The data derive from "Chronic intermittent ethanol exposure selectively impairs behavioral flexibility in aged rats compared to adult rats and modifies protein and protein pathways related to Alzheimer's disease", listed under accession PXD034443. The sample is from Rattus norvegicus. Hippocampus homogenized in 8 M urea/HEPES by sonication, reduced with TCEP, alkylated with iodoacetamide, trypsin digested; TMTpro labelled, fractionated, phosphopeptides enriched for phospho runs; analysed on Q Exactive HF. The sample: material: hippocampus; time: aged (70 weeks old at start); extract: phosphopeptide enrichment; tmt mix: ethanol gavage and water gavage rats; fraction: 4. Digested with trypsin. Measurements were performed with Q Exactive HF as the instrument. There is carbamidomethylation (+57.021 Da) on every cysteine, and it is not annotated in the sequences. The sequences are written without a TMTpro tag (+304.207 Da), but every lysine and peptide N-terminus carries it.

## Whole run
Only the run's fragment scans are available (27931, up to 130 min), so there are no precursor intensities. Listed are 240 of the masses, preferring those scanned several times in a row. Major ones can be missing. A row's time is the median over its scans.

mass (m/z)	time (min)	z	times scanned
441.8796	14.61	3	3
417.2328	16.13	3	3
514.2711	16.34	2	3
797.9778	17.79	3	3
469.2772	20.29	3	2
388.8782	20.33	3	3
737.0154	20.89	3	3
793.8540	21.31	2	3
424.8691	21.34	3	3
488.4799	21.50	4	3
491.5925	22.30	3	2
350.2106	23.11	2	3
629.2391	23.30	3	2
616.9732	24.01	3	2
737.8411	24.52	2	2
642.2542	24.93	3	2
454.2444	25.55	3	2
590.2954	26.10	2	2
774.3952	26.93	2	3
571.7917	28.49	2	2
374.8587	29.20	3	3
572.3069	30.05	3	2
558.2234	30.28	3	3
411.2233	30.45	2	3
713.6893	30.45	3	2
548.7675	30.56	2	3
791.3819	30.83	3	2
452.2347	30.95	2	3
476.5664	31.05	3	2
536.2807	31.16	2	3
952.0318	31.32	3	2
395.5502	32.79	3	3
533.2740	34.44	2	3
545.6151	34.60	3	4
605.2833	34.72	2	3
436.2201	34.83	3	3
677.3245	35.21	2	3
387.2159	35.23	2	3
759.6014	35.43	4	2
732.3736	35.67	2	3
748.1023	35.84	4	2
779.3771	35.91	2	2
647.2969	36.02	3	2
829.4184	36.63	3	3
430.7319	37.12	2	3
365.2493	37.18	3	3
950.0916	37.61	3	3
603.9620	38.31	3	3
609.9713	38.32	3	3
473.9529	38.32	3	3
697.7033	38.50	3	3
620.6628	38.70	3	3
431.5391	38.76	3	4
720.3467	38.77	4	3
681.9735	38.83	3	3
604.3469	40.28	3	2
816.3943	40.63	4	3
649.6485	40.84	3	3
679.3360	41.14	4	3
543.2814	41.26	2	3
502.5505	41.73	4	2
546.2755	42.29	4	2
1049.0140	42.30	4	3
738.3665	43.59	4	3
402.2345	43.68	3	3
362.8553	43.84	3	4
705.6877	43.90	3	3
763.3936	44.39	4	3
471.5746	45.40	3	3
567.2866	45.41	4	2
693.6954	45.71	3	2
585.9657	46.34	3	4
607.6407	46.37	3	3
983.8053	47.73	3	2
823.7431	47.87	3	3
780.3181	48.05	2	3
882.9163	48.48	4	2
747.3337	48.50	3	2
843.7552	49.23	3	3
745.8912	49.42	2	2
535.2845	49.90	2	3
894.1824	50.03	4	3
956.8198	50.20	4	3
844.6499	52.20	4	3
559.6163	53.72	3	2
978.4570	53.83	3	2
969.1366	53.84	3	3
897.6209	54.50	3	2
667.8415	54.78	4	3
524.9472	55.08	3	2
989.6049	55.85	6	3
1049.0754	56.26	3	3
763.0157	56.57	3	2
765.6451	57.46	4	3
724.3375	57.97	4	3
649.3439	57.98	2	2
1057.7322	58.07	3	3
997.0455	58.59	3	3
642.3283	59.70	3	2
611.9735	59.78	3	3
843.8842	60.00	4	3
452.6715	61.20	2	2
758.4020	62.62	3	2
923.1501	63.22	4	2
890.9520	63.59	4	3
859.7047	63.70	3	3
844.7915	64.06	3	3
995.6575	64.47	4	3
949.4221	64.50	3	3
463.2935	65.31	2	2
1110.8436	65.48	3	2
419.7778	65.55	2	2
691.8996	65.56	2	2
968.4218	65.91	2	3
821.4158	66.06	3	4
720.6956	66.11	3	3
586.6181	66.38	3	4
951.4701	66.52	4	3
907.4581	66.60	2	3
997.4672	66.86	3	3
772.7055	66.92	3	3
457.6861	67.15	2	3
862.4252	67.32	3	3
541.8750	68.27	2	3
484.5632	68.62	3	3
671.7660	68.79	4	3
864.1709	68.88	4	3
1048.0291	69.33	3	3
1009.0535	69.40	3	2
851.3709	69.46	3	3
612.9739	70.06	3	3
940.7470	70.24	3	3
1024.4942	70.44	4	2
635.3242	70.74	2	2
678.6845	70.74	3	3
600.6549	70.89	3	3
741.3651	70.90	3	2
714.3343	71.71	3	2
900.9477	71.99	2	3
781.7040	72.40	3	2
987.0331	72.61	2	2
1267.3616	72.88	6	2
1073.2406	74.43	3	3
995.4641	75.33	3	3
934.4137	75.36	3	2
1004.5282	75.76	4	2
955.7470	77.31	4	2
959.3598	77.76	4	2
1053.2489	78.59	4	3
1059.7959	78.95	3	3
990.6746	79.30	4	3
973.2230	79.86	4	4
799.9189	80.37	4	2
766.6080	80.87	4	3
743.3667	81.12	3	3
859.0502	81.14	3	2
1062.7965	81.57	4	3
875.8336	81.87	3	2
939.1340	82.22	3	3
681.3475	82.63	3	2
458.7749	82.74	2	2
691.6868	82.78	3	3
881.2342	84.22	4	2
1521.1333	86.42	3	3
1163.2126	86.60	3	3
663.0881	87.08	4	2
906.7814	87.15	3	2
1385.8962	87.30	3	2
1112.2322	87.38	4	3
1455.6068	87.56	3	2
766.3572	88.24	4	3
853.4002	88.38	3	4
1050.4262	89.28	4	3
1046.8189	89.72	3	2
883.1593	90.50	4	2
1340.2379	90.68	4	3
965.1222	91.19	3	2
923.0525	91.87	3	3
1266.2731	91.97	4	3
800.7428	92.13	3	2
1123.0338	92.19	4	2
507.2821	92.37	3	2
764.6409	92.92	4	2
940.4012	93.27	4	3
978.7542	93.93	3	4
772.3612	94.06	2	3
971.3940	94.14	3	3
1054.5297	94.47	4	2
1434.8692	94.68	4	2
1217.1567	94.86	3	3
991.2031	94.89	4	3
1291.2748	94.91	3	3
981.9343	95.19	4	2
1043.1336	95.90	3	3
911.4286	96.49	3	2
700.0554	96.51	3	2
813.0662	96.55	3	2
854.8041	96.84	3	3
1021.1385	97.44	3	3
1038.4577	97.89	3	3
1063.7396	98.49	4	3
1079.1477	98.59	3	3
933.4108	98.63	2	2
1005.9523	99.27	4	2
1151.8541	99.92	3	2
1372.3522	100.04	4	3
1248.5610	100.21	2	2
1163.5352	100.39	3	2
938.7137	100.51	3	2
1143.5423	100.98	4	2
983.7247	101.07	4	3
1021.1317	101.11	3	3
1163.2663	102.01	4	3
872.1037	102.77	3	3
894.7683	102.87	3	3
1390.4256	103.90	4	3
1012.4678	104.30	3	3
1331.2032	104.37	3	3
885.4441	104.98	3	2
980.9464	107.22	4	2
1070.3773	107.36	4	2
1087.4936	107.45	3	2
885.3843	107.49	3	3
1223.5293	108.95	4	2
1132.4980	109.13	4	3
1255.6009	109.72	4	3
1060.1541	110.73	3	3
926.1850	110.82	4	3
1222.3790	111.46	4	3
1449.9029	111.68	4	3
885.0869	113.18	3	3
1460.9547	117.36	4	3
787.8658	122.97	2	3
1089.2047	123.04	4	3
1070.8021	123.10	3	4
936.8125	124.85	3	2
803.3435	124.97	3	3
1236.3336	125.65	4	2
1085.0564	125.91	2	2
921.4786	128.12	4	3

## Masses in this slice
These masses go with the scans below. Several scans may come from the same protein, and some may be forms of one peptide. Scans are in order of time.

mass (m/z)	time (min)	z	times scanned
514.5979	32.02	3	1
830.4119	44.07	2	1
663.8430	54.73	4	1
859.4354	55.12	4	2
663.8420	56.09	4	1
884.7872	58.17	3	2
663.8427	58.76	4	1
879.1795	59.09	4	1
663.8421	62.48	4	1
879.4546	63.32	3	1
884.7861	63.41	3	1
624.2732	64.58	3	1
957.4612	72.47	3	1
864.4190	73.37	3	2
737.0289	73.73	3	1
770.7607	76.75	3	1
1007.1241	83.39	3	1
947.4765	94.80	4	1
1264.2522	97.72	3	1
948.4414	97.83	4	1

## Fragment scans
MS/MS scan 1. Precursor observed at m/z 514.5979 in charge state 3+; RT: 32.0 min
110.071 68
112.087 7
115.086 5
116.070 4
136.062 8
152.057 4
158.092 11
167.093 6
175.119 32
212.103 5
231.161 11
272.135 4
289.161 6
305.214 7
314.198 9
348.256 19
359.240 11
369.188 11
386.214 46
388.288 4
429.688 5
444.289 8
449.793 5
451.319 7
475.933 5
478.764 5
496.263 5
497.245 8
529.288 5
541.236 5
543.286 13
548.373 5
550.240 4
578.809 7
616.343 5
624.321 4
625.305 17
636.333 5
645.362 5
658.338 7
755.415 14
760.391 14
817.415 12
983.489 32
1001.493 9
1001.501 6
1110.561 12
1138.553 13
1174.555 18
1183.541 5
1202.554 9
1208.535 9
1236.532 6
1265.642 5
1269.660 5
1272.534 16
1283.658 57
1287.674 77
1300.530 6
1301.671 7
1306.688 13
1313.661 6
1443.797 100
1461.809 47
Peaks accounted for:
175.119  y1
359.240  y3
616.343  y5
760.391  y7
817.415  y8
541.236  y10^2+
231.161  b1^2+
1183.541  b8
158.092  y1-17
983.489  y10-98
314.198  b3-98^2+
478.764  b7-98^2+
543.286  b8-98^2+
578.809  b9-98^2+
112.087  R-17 immonium
305.214  intact tag
Match: RPS[Phospho]GGSQEALR - near certain

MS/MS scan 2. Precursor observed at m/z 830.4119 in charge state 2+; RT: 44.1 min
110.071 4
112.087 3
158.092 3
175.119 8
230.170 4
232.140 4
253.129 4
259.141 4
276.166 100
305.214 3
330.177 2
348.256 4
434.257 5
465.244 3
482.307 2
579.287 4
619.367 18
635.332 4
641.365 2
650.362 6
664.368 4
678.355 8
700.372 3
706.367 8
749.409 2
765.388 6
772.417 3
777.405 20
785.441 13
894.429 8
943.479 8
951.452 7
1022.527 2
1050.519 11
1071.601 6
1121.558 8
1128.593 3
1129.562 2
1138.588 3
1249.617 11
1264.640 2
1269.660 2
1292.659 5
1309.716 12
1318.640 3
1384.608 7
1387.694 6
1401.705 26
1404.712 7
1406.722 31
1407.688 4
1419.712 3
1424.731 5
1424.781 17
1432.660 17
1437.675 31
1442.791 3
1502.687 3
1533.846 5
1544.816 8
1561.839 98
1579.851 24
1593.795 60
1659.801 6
Peaks accounted for:
253.129  y2
619.367  y5
434.257  b1
635.332  b3
706.367  b4
777.405  b5
1407.688  b10
785.441  y7-98
1128.593  y11-98
943.479  b7-98
1309.716  b10-98
749.409  a5
110.071  H immonium
112.087  R-17 immonium
305.214  intact tag
Match: ENSAAPS[Phospho]PIRPH - very likely

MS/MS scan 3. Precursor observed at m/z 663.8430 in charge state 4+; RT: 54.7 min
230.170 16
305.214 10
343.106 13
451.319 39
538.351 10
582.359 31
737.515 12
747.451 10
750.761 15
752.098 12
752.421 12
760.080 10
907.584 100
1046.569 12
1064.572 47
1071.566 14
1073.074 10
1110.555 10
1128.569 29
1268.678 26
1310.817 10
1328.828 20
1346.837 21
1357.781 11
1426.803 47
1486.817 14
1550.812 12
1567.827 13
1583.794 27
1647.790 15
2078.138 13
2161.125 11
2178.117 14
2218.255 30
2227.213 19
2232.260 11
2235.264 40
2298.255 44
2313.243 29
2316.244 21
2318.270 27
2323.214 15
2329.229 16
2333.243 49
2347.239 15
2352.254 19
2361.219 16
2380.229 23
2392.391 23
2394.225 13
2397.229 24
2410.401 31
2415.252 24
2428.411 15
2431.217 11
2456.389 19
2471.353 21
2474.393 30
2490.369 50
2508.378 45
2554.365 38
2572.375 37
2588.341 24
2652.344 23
Peaks accounted for:
451.319  y1
582.359  y2
1128.569  y8
1647.790  y12
737.515  b1
1357.781  b6
1064.572  y8-64
1110.555  y8-18
1583.794  y12-64
907.584  b3-98
1426.803  b7-98
2652.344  precursor
305.214  intact tag
Match: KST[Phospho]PVRS[Phospho]PGGSTM[Oxidation]MK - likely; else KS[Phospho]TPVRS[Phospho]PGGSTM[Oxidation]MK - long shot

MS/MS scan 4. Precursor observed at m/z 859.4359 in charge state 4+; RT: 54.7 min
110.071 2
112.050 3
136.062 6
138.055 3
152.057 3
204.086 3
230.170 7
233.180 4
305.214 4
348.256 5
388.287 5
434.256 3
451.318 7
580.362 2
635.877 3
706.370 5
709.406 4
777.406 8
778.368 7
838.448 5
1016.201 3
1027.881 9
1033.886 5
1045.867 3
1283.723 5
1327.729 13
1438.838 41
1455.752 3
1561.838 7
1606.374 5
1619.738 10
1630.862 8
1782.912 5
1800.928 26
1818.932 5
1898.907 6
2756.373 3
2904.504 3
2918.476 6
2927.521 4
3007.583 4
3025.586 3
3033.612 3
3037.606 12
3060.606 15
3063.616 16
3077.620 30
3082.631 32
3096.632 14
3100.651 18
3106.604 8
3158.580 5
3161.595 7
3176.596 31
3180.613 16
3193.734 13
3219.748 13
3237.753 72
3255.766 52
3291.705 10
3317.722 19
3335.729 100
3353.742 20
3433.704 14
Compared with scan 2, the neutral mass is about 1774.91 Da heavier. Shared peaks include scan 2's b1, b4 and b5.
Peaks accounted for:
451.318  y1
580.362  y2
709.406  y3
838.448  y4
635.877  y5^2+
1438.838  y7
434.256  b1
706.370  b4
777.406  b5
1327.729  b10
1561.838  b12
1630.862  b13-98
1898.907  b15-98
110.071  H immonium
305.214  intact tag
Match: ENSAAPSPIRPHS[Phospho]T[Phospho]SPAKEEQ[Deamidated]K - very likely

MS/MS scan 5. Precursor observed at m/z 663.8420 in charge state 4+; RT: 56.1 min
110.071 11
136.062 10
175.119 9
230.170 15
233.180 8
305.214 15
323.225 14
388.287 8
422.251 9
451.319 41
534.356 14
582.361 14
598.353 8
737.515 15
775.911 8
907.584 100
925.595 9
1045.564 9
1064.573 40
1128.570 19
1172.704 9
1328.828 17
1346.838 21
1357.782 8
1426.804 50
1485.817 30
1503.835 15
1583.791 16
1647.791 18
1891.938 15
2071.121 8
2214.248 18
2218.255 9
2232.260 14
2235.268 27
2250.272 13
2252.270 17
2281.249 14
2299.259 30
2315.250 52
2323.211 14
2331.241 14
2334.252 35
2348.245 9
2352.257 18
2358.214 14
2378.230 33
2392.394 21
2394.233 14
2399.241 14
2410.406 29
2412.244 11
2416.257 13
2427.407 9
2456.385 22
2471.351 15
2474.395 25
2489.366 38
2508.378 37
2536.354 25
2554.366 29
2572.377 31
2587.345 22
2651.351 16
Peaks accounted for:
451.319  y1
582.361  y2
1128.570  y8
1647.791  y12
737.515  b1
1357.782  b6
1064.573  y8-64
1583.791  y12-64
907.584  b3-98
1426.804  b7-98
305.214  intact tag
Match: KST[Phospho]PVRS[Phospho]PGGSTM[Oxidation]MK - toss-up; else KSTPVRS[Phospho]PGGS[Phospho]TM[Oxidation]MK - long shot; else KS[Phospho]TPVRS[Phospho]PGGSTM[Oxidation]MK - long shot

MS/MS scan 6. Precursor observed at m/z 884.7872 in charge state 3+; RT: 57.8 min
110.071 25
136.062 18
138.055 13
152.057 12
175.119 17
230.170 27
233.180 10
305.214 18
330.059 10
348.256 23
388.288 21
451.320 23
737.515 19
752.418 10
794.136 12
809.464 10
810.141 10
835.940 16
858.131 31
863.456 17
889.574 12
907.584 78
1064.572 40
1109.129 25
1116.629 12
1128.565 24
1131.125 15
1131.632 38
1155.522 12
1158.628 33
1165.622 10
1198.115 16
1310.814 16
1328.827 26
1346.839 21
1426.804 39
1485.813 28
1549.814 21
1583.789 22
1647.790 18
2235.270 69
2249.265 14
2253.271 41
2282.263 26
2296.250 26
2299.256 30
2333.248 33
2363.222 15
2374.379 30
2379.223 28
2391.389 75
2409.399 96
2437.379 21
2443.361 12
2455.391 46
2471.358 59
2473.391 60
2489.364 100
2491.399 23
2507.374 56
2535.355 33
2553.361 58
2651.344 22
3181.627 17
Peaks accounted for:
451.320  y1
1128.565  y8
1647.790  y12
737.515  b1
1064.572  y8-64
1549.814  y12-98
1583.789  y12-64
907.584  b3-98
1426.804  b7-98
863.456  precursor-64^3+
305.214  intact tag
Match: KST[Phospho]PVRS[Phospho]PGGSTM[Oxidation]MK - likely; else KS[Phospho]TPVRS[Phospho]PGGSTMM[Oxidation]K - long shot; else KS[Phospho]TPVRS[Phospho]PGGSTM[Oxidation]MK - long shot

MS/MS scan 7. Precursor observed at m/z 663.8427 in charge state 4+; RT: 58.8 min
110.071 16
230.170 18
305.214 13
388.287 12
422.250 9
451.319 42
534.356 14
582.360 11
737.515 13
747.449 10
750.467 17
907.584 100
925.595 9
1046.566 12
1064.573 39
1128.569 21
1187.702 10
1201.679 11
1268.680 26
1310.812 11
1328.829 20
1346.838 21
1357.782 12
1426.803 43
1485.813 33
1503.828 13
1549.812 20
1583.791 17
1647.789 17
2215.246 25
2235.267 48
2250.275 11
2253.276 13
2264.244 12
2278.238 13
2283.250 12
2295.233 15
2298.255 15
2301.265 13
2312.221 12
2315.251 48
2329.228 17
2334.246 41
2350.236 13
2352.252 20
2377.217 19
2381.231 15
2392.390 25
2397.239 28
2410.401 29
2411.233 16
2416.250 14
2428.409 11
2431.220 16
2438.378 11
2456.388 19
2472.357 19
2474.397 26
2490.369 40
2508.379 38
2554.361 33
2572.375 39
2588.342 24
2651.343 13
Peaks accounted for:
451.319  y1
582.360  y2
1128.569  y8
1647.789  y12
737.515  b1
1201.679  b5
1357.782  b6
1064.573  y8-64
1549.812  y12-98
1583.791  y12-64
907.584  b3-98
1426.803  b7-98
305.214  intact tag
Match: KST[Phospho]PVRS[Phospho]PGGSTM[Oxidation]MK - likely; else KS[Phospho]TPVRS[Phospho]PGGSTM[Oxidation]MK - long shot

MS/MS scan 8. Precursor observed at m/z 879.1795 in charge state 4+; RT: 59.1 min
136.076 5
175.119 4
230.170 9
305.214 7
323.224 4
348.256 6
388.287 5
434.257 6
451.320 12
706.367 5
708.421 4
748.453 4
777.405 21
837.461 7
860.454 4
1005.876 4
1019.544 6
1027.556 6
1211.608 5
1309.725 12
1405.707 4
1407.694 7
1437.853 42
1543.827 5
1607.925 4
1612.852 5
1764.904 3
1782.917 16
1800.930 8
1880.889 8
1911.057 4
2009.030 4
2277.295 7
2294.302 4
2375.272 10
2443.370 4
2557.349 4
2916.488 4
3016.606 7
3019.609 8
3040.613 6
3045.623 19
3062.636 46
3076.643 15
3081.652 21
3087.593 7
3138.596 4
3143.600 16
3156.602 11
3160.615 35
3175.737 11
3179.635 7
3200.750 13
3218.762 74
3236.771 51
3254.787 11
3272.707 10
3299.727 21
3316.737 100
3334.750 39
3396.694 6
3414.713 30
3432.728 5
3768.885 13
Against scan 4, the neutral mass is about 78.97 Da heavier. Shared peaks include scan 4's b1, b4, b5 and y1.
Peaks accounted for:
451.320  y1
708.421  y3
837.461  y4
1437.853  y7
434.257  b1
706.367  b4
777.405  b5
1407.694  b10
1607.925  y9-98
2009.030  y12-98
2375.272  y15-98
1309.725  b10-98
1543.827  b12-98
305.214  intact tag
Match: ENSAAPS[Phospho]PIRPHS[Phospho]TS[Phospho]PAKEEQK - very likely

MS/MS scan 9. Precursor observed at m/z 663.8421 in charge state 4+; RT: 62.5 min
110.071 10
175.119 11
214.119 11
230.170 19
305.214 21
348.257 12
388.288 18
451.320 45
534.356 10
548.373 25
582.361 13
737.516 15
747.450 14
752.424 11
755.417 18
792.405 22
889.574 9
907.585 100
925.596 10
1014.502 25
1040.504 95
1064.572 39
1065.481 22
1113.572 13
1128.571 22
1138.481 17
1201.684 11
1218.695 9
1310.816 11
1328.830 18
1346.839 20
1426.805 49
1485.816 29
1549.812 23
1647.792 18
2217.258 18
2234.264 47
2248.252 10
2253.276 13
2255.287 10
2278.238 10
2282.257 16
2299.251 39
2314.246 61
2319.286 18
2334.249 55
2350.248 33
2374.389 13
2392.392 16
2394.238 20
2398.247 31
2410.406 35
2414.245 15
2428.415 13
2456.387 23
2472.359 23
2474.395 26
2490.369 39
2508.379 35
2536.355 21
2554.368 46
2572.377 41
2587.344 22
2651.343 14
Peaks accounted for:
451.320  y1
582.361  y2
1128.571  y8
1647.792  y12
737.516  b1
1201.684  b5
1064.572  y8-64
1549.812  y12-98
907.585  b3-98
1426.805  b7-98
305.214  intact tag
Match: KST[Phospho]PVRS[Phospho]PGGSTM[Oxidation]MK - likely; else KS[Phospho]TPVRS[Phospho]PGGSTM[Oxidation]MK - long shot

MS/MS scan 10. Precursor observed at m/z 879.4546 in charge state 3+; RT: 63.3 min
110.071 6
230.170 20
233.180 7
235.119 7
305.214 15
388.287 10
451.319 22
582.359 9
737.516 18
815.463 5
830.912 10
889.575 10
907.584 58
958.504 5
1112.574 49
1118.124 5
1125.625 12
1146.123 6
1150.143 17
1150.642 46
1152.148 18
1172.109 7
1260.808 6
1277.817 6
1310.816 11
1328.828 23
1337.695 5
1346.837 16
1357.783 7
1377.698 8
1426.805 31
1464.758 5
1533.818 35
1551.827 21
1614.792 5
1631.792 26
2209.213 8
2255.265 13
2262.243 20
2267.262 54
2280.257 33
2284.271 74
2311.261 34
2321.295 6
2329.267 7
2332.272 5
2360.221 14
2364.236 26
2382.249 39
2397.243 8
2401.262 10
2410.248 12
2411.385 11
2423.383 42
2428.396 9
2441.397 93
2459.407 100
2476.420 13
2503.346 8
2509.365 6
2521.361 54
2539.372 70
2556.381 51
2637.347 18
Peaks accounted for:
451.319  y1
582.359  y2
958.504  y6
1112.574  y8
1631.792  y12
737.516  b1
1357.783  b6
1337.695  y10-98
1533.818  y12-98
907.584  b3-98
1426.805  b7-98
305.214  intact tag
Match: KST[Phospho]PVRS[Phospho]PGGSTMMK - very likely; else KS[Phospho]TPVRS[Phospho]PGGSTMMK - long shot

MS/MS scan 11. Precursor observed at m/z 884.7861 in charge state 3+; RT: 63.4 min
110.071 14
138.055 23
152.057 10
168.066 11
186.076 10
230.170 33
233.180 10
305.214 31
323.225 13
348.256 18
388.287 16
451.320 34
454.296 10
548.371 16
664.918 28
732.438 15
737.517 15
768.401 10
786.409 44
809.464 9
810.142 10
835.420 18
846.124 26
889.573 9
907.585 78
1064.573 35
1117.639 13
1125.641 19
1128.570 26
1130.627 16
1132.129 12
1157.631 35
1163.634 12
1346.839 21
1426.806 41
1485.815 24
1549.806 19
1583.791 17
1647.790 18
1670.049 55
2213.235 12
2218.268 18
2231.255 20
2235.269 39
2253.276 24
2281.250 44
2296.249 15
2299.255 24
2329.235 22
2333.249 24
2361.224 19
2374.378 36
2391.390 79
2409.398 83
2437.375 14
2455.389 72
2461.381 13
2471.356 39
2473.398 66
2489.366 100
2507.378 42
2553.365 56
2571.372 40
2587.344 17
Relative to scan 10, this peptide measures about 15.99 Da heavier. The peaks in common include that scan's b1 and y1. Moved by the same mass: that scan's y8 to 1128.570, y12 to 1647.790.
Peaks accounted for:
451.320  y1
1128.570  y8
1647.790  y12
737.517  b1
1064.573  y8-64
1549.806  y12-98
1583.791  y12-64
907.585  b3-98
454.296  b3-98^2+
1426.806  b7-98
305.214  intact tag
Match: KST[Phospho]PVRS[Phospho]PGGSTM[Oxidation]MK - likely; else KS[Phospho]TPVRS[Phospho]PGGSTMM[Oxidation]K - long shot; else KS[Phospho]TPVRS[Phospho]PGGSTM[Oxidation]MK - long shot

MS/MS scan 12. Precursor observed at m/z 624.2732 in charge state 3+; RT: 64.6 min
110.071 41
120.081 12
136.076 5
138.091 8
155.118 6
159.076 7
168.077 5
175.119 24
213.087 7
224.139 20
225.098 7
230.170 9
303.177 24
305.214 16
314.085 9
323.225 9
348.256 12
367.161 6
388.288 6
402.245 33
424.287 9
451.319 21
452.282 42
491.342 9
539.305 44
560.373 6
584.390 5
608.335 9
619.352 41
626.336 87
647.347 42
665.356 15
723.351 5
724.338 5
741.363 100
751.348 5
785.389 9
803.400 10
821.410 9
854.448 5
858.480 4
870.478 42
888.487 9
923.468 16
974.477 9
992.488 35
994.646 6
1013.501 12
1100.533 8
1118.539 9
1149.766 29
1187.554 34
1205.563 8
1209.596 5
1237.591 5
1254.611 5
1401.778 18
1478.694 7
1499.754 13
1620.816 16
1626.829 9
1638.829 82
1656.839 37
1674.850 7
Peaks accounted for:
175.119  y1
303.177  y2
402.245  y3
626.336  y5
741.363  y6
854.448  y7
452.282  b1
723.351  y6-18
724.338  y6-17
923.468  y8-98
608.335  b3-98
665.356  b4-98
424.287  a1
225.098  SH internal
110.071  H immonium
120.081  F immonium
305.214  intact tag
Match: FSS[Phospho]GSS[Phospho]IDSHVQR - toss-up; else FS[Phospho]SGSS[Phospho]IDSHVQR - long shot; else FSS[Phospho]GS[Phospho]SIDSHVQR - long shot

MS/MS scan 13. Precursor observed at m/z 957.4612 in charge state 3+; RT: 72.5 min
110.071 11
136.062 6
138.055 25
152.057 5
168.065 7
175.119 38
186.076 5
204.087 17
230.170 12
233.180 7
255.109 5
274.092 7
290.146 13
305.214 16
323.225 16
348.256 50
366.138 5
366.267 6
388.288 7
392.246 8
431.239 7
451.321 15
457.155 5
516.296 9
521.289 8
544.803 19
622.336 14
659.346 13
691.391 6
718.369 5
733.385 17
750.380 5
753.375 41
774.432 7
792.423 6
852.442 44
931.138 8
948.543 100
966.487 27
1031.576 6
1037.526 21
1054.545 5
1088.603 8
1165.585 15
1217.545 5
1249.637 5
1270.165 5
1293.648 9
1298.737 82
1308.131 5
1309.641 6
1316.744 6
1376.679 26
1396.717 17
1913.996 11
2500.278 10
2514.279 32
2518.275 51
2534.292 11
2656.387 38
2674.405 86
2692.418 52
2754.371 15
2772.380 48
Peaks accounted for:
175.119  y1
290.146  y2
948.543  y5
1396.717  y9
392.246  b1
521.289  b2
622.336  b3
753.375  b4
852.442  b5
966.487  b6
1037.526  b7
1165.585  b8
1293.648  b9
1031.576  y6-98
516.296  y6-98^2+
1088.603  y7-98
544.803  y7-98^2+
1298.737  y9-98
1376.679  b10-98
774.432  PKEN[Deamidated] internal
305.214  intact tag
Match: SETMVNAQQT[Phospho]PLGT[Phospho]PKEN[Deamidated]R - very likely

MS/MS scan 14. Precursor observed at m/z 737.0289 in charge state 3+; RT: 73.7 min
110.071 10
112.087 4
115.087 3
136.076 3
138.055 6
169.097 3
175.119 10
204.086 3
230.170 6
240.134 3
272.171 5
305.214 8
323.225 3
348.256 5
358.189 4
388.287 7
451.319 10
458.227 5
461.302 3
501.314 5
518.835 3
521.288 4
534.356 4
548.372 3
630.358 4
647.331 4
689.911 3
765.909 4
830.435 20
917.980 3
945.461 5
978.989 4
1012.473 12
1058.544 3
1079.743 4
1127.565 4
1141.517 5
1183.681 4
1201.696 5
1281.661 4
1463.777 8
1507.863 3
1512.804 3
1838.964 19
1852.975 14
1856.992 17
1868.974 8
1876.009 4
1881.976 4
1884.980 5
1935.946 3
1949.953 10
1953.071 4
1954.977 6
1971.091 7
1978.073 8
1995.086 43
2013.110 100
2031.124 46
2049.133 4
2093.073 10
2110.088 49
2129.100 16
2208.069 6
Peaks accounted for:
175.119  y1
501.314  y5
630.358  y6
830.435  y8
945.461  y9
1058.544  y10
1127.565  y11-98
1281.661  b8-98
112.087  R-17 immonium
305.214  intact tag
Match: RS[Phospho]SIRS[Phospho]IDAEELGVGR - toss-up; else RSS[Phospho]IRS[Phospho]IDAEELGVGR - long shot; else RS[Phospho]S[Phospho]IRSIDAEELGVGR - long shot

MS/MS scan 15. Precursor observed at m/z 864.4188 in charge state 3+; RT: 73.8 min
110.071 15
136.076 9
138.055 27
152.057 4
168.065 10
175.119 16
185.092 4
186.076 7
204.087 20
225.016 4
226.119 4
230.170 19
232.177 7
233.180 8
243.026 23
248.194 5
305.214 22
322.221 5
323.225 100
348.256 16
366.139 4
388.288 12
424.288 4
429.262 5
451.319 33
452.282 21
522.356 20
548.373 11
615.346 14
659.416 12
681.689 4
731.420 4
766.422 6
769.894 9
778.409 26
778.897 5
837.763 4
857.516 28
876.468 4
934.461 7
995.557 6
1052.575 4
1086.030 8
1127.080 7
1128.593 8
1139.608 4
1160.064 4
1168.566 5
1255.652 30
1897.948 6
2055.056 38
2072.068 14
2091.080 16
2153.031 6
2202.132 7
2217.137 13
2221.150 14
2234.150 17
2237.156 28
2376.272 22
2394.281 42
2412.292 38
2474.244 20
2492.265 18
Peaks accounted for: no assignments
Match: unassigned

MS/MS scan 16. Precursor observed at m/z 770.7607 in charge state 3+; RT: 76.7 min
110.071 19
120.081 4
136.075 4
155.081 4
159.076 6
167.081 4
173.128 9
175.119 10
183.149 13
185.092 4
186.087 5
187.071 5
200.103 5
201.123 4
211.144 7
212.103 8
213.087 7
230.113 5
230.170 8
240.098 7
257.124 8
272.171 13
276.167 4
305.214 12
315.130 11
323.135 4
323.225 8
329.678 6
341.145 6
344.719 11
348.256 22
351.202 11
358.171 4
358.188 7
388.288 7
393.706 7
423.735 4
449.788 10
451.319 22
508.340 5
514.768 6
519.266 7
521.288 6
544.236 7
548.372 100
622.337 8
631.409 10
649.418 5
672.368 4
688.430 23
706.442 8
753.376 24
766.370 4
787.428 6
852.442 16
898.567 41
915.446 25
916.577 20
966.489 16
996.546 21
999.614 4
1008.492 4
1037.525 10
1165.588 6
Compared with scan 13, this peptide measures about 560.10 Da lighter. Shared peaks include scan 13's b2, b3, b4, b5, b6, b7 and b8.
Peaks accounted for:
451.319  y1
548.372  y2
649.418  y3
706.442  y4
916.577  y6
521.288  b2
622.337  b3
753.376  b4
852.442  b5
966.489  b6
1037.525  b7
1165.588  b8
631.409  y3-18
688.430  y4-18
344.719  y4-18^2+
898.567  y6-18
449.788  y6-18^2+
999.614  y7-18
159.076  GT internal
183.149  PL-28 internal
186.087  NA internal
200.103  AQ internal
211.144  PL internal
212.103  QT-18 internal
230.113  QT internal
257.124  QQ internal
358.171  QQT internal
305.214  intact tag
Match: SETMVNAQQTPLGTPK - near certain

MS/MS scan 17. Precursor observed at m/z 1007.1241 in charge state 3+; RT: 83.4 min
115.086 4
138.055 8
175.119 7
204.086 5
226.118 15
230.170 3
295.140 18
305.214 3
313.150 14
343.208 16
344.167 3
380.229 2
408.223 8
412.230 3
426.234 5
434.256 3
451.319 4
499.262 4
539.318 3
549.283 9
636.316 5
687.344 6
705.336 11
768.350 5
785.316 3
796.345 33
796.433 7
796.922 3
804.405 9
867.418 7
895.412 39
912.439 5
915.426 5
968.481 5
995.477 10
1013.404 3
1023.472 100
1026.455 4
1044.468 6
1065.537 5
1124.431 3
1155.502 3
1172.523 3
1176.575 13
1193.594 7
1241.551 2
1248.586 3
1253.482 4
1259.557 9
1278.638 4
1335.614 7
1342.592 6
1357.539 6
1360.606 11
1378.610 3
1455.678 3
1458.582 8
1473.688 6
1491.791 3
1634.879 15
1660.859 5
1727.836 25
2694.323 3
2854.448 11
Peaks accounted for:
175.119  y1
343.208  y3
785.316  y7
1013.404  y9
1357.539  y12
1458.582  y13
434.256  b1
549.283  b2
636.316  b3
796.345  b4
895.412  b5
1023.472  b6
1248.586  b8
1335.614  b9
412.230  y4-98
499.262  y5-98
687.344  y7-98
915.426  y9-98
1044.468  y10-98
1124.431  y10-18
1172.523  y11-98
1253.482  y11-17
1259.557  y12-98
1360.606  y13-98
1473.688  y14-98
768.350  a4
867.418  a5
995.477  a6
226.118  QP internal
295.140  PQS-18 internal
313.150  PQS internal
426.234  PQSL internal
539.318  PQSLL internal
305.214  intact tag
Match: EDSCVQPQSLLTSQENNSTSS[Phospho]PAR - very likely

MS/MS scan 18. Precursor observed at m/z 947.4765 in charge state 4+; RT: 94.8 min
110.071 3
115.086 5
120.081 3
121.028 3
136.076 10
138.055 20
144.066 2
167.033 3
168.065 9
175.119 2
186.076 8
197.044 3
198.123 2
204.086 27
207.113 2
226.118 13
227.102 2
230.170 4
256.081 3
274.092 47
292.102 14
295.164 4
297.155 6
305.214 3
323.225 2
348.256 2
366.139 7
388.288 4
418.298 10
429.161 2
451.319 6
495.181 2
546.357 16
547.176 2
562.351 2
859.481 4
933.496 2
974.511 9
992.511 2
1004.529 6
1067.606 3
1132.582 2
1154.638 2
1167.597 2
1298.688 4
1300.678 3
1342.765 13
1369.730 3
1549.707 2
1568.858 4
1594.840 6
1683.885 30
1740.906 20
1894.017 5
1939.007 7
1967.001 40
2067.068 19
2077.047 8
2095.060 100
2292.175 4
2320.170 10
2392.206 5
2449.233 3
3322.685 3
Peaks accounted for: no assignments
Match: none found

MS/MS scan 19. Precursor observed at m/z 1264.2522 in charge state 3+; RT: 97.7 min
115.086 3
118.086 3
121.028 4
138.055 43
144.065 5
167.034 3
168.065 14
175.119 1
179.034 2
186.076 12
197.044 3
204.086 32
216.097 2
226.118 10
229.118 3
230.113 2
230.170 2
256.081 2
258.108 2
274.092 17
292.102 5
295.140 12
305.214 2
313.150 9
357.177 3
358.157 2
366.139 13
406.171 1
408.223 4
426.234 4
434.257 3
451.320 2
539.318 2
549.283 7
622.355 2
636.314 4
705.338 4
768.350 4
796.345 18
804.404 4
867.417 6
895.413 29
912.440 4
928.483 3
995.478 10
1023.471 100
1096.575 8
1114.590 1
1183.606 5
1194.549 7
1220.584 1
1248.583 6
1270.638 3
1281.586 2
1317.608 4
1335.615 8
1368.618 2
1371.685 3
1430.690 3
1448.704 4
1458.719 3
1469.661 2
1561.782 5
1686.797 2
Against scan 17, the neutral mass is about 771.38 Da heavier. Shared peaks include that scan's b1, b2, b3, b4, b5, b6, b8 and b9.
Peaks accounted for:
118.086  y1
1194.549  y10
1281.586  y11
1368.618  y12
1469.661  y13
434.257  b1
549.283  b2
636.314  b3
796.345  b4
895.413  b5
1023.471  b6
1248.583  b8
1335.615  b9
1448.704  b10
1561.782  b11
229.118  y2-18
357.177  y3-18
358.157  y3-17
928.483  y8-98
1096.575  y10-98
1183.606  y11-98
1270.638  y12-98
1371.685  y13-98
1458.719  y14-98
1686.797  y16-98
1317.608  b9-18
1430.690  b10-18
768.350  a4
867.417  a5
995.478  a6
1220.584  a8
216.097  QS internal
226.118  QP internal
230.113  TQ internal
258.108  QE internal
295.140  PQS-18 internal
313.150  PQS internal
426.234  PQSL internal
539.318  PQSLL internal
305.214  intact tag
Match: EDSCVQPQSLLTSQENNSTSSPARNS[Phospho]LTQEV - likely; else EDSCVQPQSLLTSQENNSTSSPARNSLT[Phospho]QEV - long shot

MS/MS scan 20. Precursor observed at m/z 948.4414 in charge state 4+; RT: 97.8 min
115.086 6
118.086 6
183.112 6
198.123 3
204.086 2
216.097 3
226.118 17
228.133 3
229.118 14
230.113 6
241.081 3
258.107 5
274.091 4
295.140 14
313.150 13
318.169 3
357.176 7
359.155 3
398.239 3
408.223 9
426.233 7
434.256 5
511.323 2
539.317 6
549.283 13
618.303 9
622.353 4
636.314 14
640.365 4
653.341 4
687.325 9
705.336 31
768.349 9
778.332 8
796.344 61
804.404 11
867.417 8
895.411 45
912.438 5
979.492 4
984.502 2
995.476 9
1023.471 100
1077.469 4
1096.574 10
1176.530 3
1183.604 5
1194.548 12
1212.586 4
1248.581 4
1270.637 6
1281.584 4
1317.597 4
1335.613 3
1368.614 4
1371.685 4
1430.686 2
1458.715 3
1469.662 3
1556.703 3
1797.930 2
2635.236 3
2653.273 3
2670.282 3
Against scan 17, this peptide measures about 771.39 Da heavier. Recurring here: that scan's b1, b2, b3, b4, b5, b6, b8 and b9. Moved by the same mass: that scan's y7 to 1556.703 (y14 here).
Peaks accounted for:
118.086  y1
1194.548  y10
1281.584  y11
1368.614  y12
1469.662  y13
1556.703  y14
434.256  b1
549.283  b2
636.314  b3
796.344  b4
895.411  b5
1023.471  b6
1248.581  b8
1335.613  b9
229.118  y2-18
357.176  y3-18
1096.574  y10-98
1176.530  y10-18
1183.604  y11-98
1270.637  y12-98
1371.685  y13-98
1458.715  y14-98
2670.282  y25-98
618.303  b3-18
778.332  b4-18
1317.597  b9-18
1430.686  b10-18
768.349  a4
867.417  a5
995.476  a6
198.123  QP-28 internal
216.097  QS internal
226.118  QP internal
228.133  VQ internal
230.113  TQ internal
258.107  QE internal
295.140  PQS-18 internal
313.150  PQS internal
359.155  TQE internal
426.233  PQSL internal
539.317  PQSLL internal
640.365  PQSLLT internal
Match: EDSCVQPQSLLTSQENNSTSSPARNS[Phospho]LTQEV - likely; else EDSCVQPQSLLTSQENNSTSSPARNSLT[Phospho]QEV - long shot

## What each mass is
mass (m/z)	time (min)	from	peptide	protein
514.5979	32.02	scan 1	RPS[Phospho]GGSQEALR	Sgsm2
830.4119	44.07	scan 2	ENSAAPS[Phospho]PIRPH	Palm
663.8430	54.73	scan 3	KST[Phospho]PVRS[Phospho]PGGSTM[Oxidation]MK (site uncertain)	Palm
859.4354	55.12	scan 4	ENSAAPSPIRPHS[Phospho]T[Phospho]SPAKEEQ[Deamidated]K	Palm
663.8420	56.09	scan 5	KST[Phospho]PVRS[Phospho]PGGSTM[Oxidation]MK (uncertain)	Palm, if the peptide is right
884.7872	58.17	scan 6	KST[Phospho]PVRS[Phospho]PGGSTM[Oxidation]MK (site uncertain)	Palm
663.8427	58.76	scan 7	KST[Phospho]PVRS[Phospho]PGGSTM[Oxidation]MK (site uncertain)	Palm
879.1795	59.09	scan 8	ENSAAPS[Phospho]PIRPHS[Phospho]TS[Phospho]PAKEEQK	Palm
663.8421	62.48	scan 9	KST[Phospho]PVRS[Phospho]PGGSTM[Oxidation]MK (uncertain)	Palm, if the peptide is right
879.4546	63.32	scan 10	KST[Phospho]PVRS[Phospho]PGGSTMMK (site uncertain)	Palm
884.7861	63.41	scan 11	KST[Phospho]PVRS[Phospho]PGGSTM[Oxidation]MK (site uncertain)	Palm
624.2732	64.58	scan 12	FSS[Phospho]GSS[Phospho]IDSHVQR (site uncertain)	Sgsm2
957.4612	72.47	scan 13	SETMVNAQQT[Phospho]PLGT[Phospho]PKEN[Deamidated]R	Palm
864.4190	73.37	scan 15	no label	-
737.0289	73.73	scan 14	RS[Phospho]SIRS[Phospho]IDAEELGVGR (site uncertain)	Sgsm2
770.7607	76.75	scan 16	SETMVNAQQTPLGTPK	Palm
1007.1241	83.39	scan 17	EDSCVQPQSLLTSQENNSTSS[Phospho]PAR	Cr1l
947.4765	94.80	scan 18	no label	-
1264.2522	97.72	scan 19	EDSCVQPQSLLTSQENNSTSSPARNS[Phospho]LTQEV (site uncertain)	Cr1l
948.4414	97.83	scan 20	EDSCVQPQSLLTSQENNSTSSPARNS[Phospho]LTQEV (site uncertain)	Cr1l

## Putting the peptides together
- Scans 1, 12 and 14: 3 peptides of Small G protein signaling modulator 2 (Sgsm2, A0A0U1RS33). These scans cover residues 100-110, 397-412 and 677-689 of its 1050 residues.
- Scans 2, 3, 4, 6, 7, 8, 10, 11, 13 and 16: 5 peptides of Paralemmin-1 (Palm, Q920Q0). These scans cover residues 110-165 of its 383 residues. Scans 5 and 9 may belong here too.
- Scans 17, 19 and 20: 2 peptides of Complement component receptor 1-like protein (Cr1l, Q63135). These scans cover residues 529-559 of its 559 residues.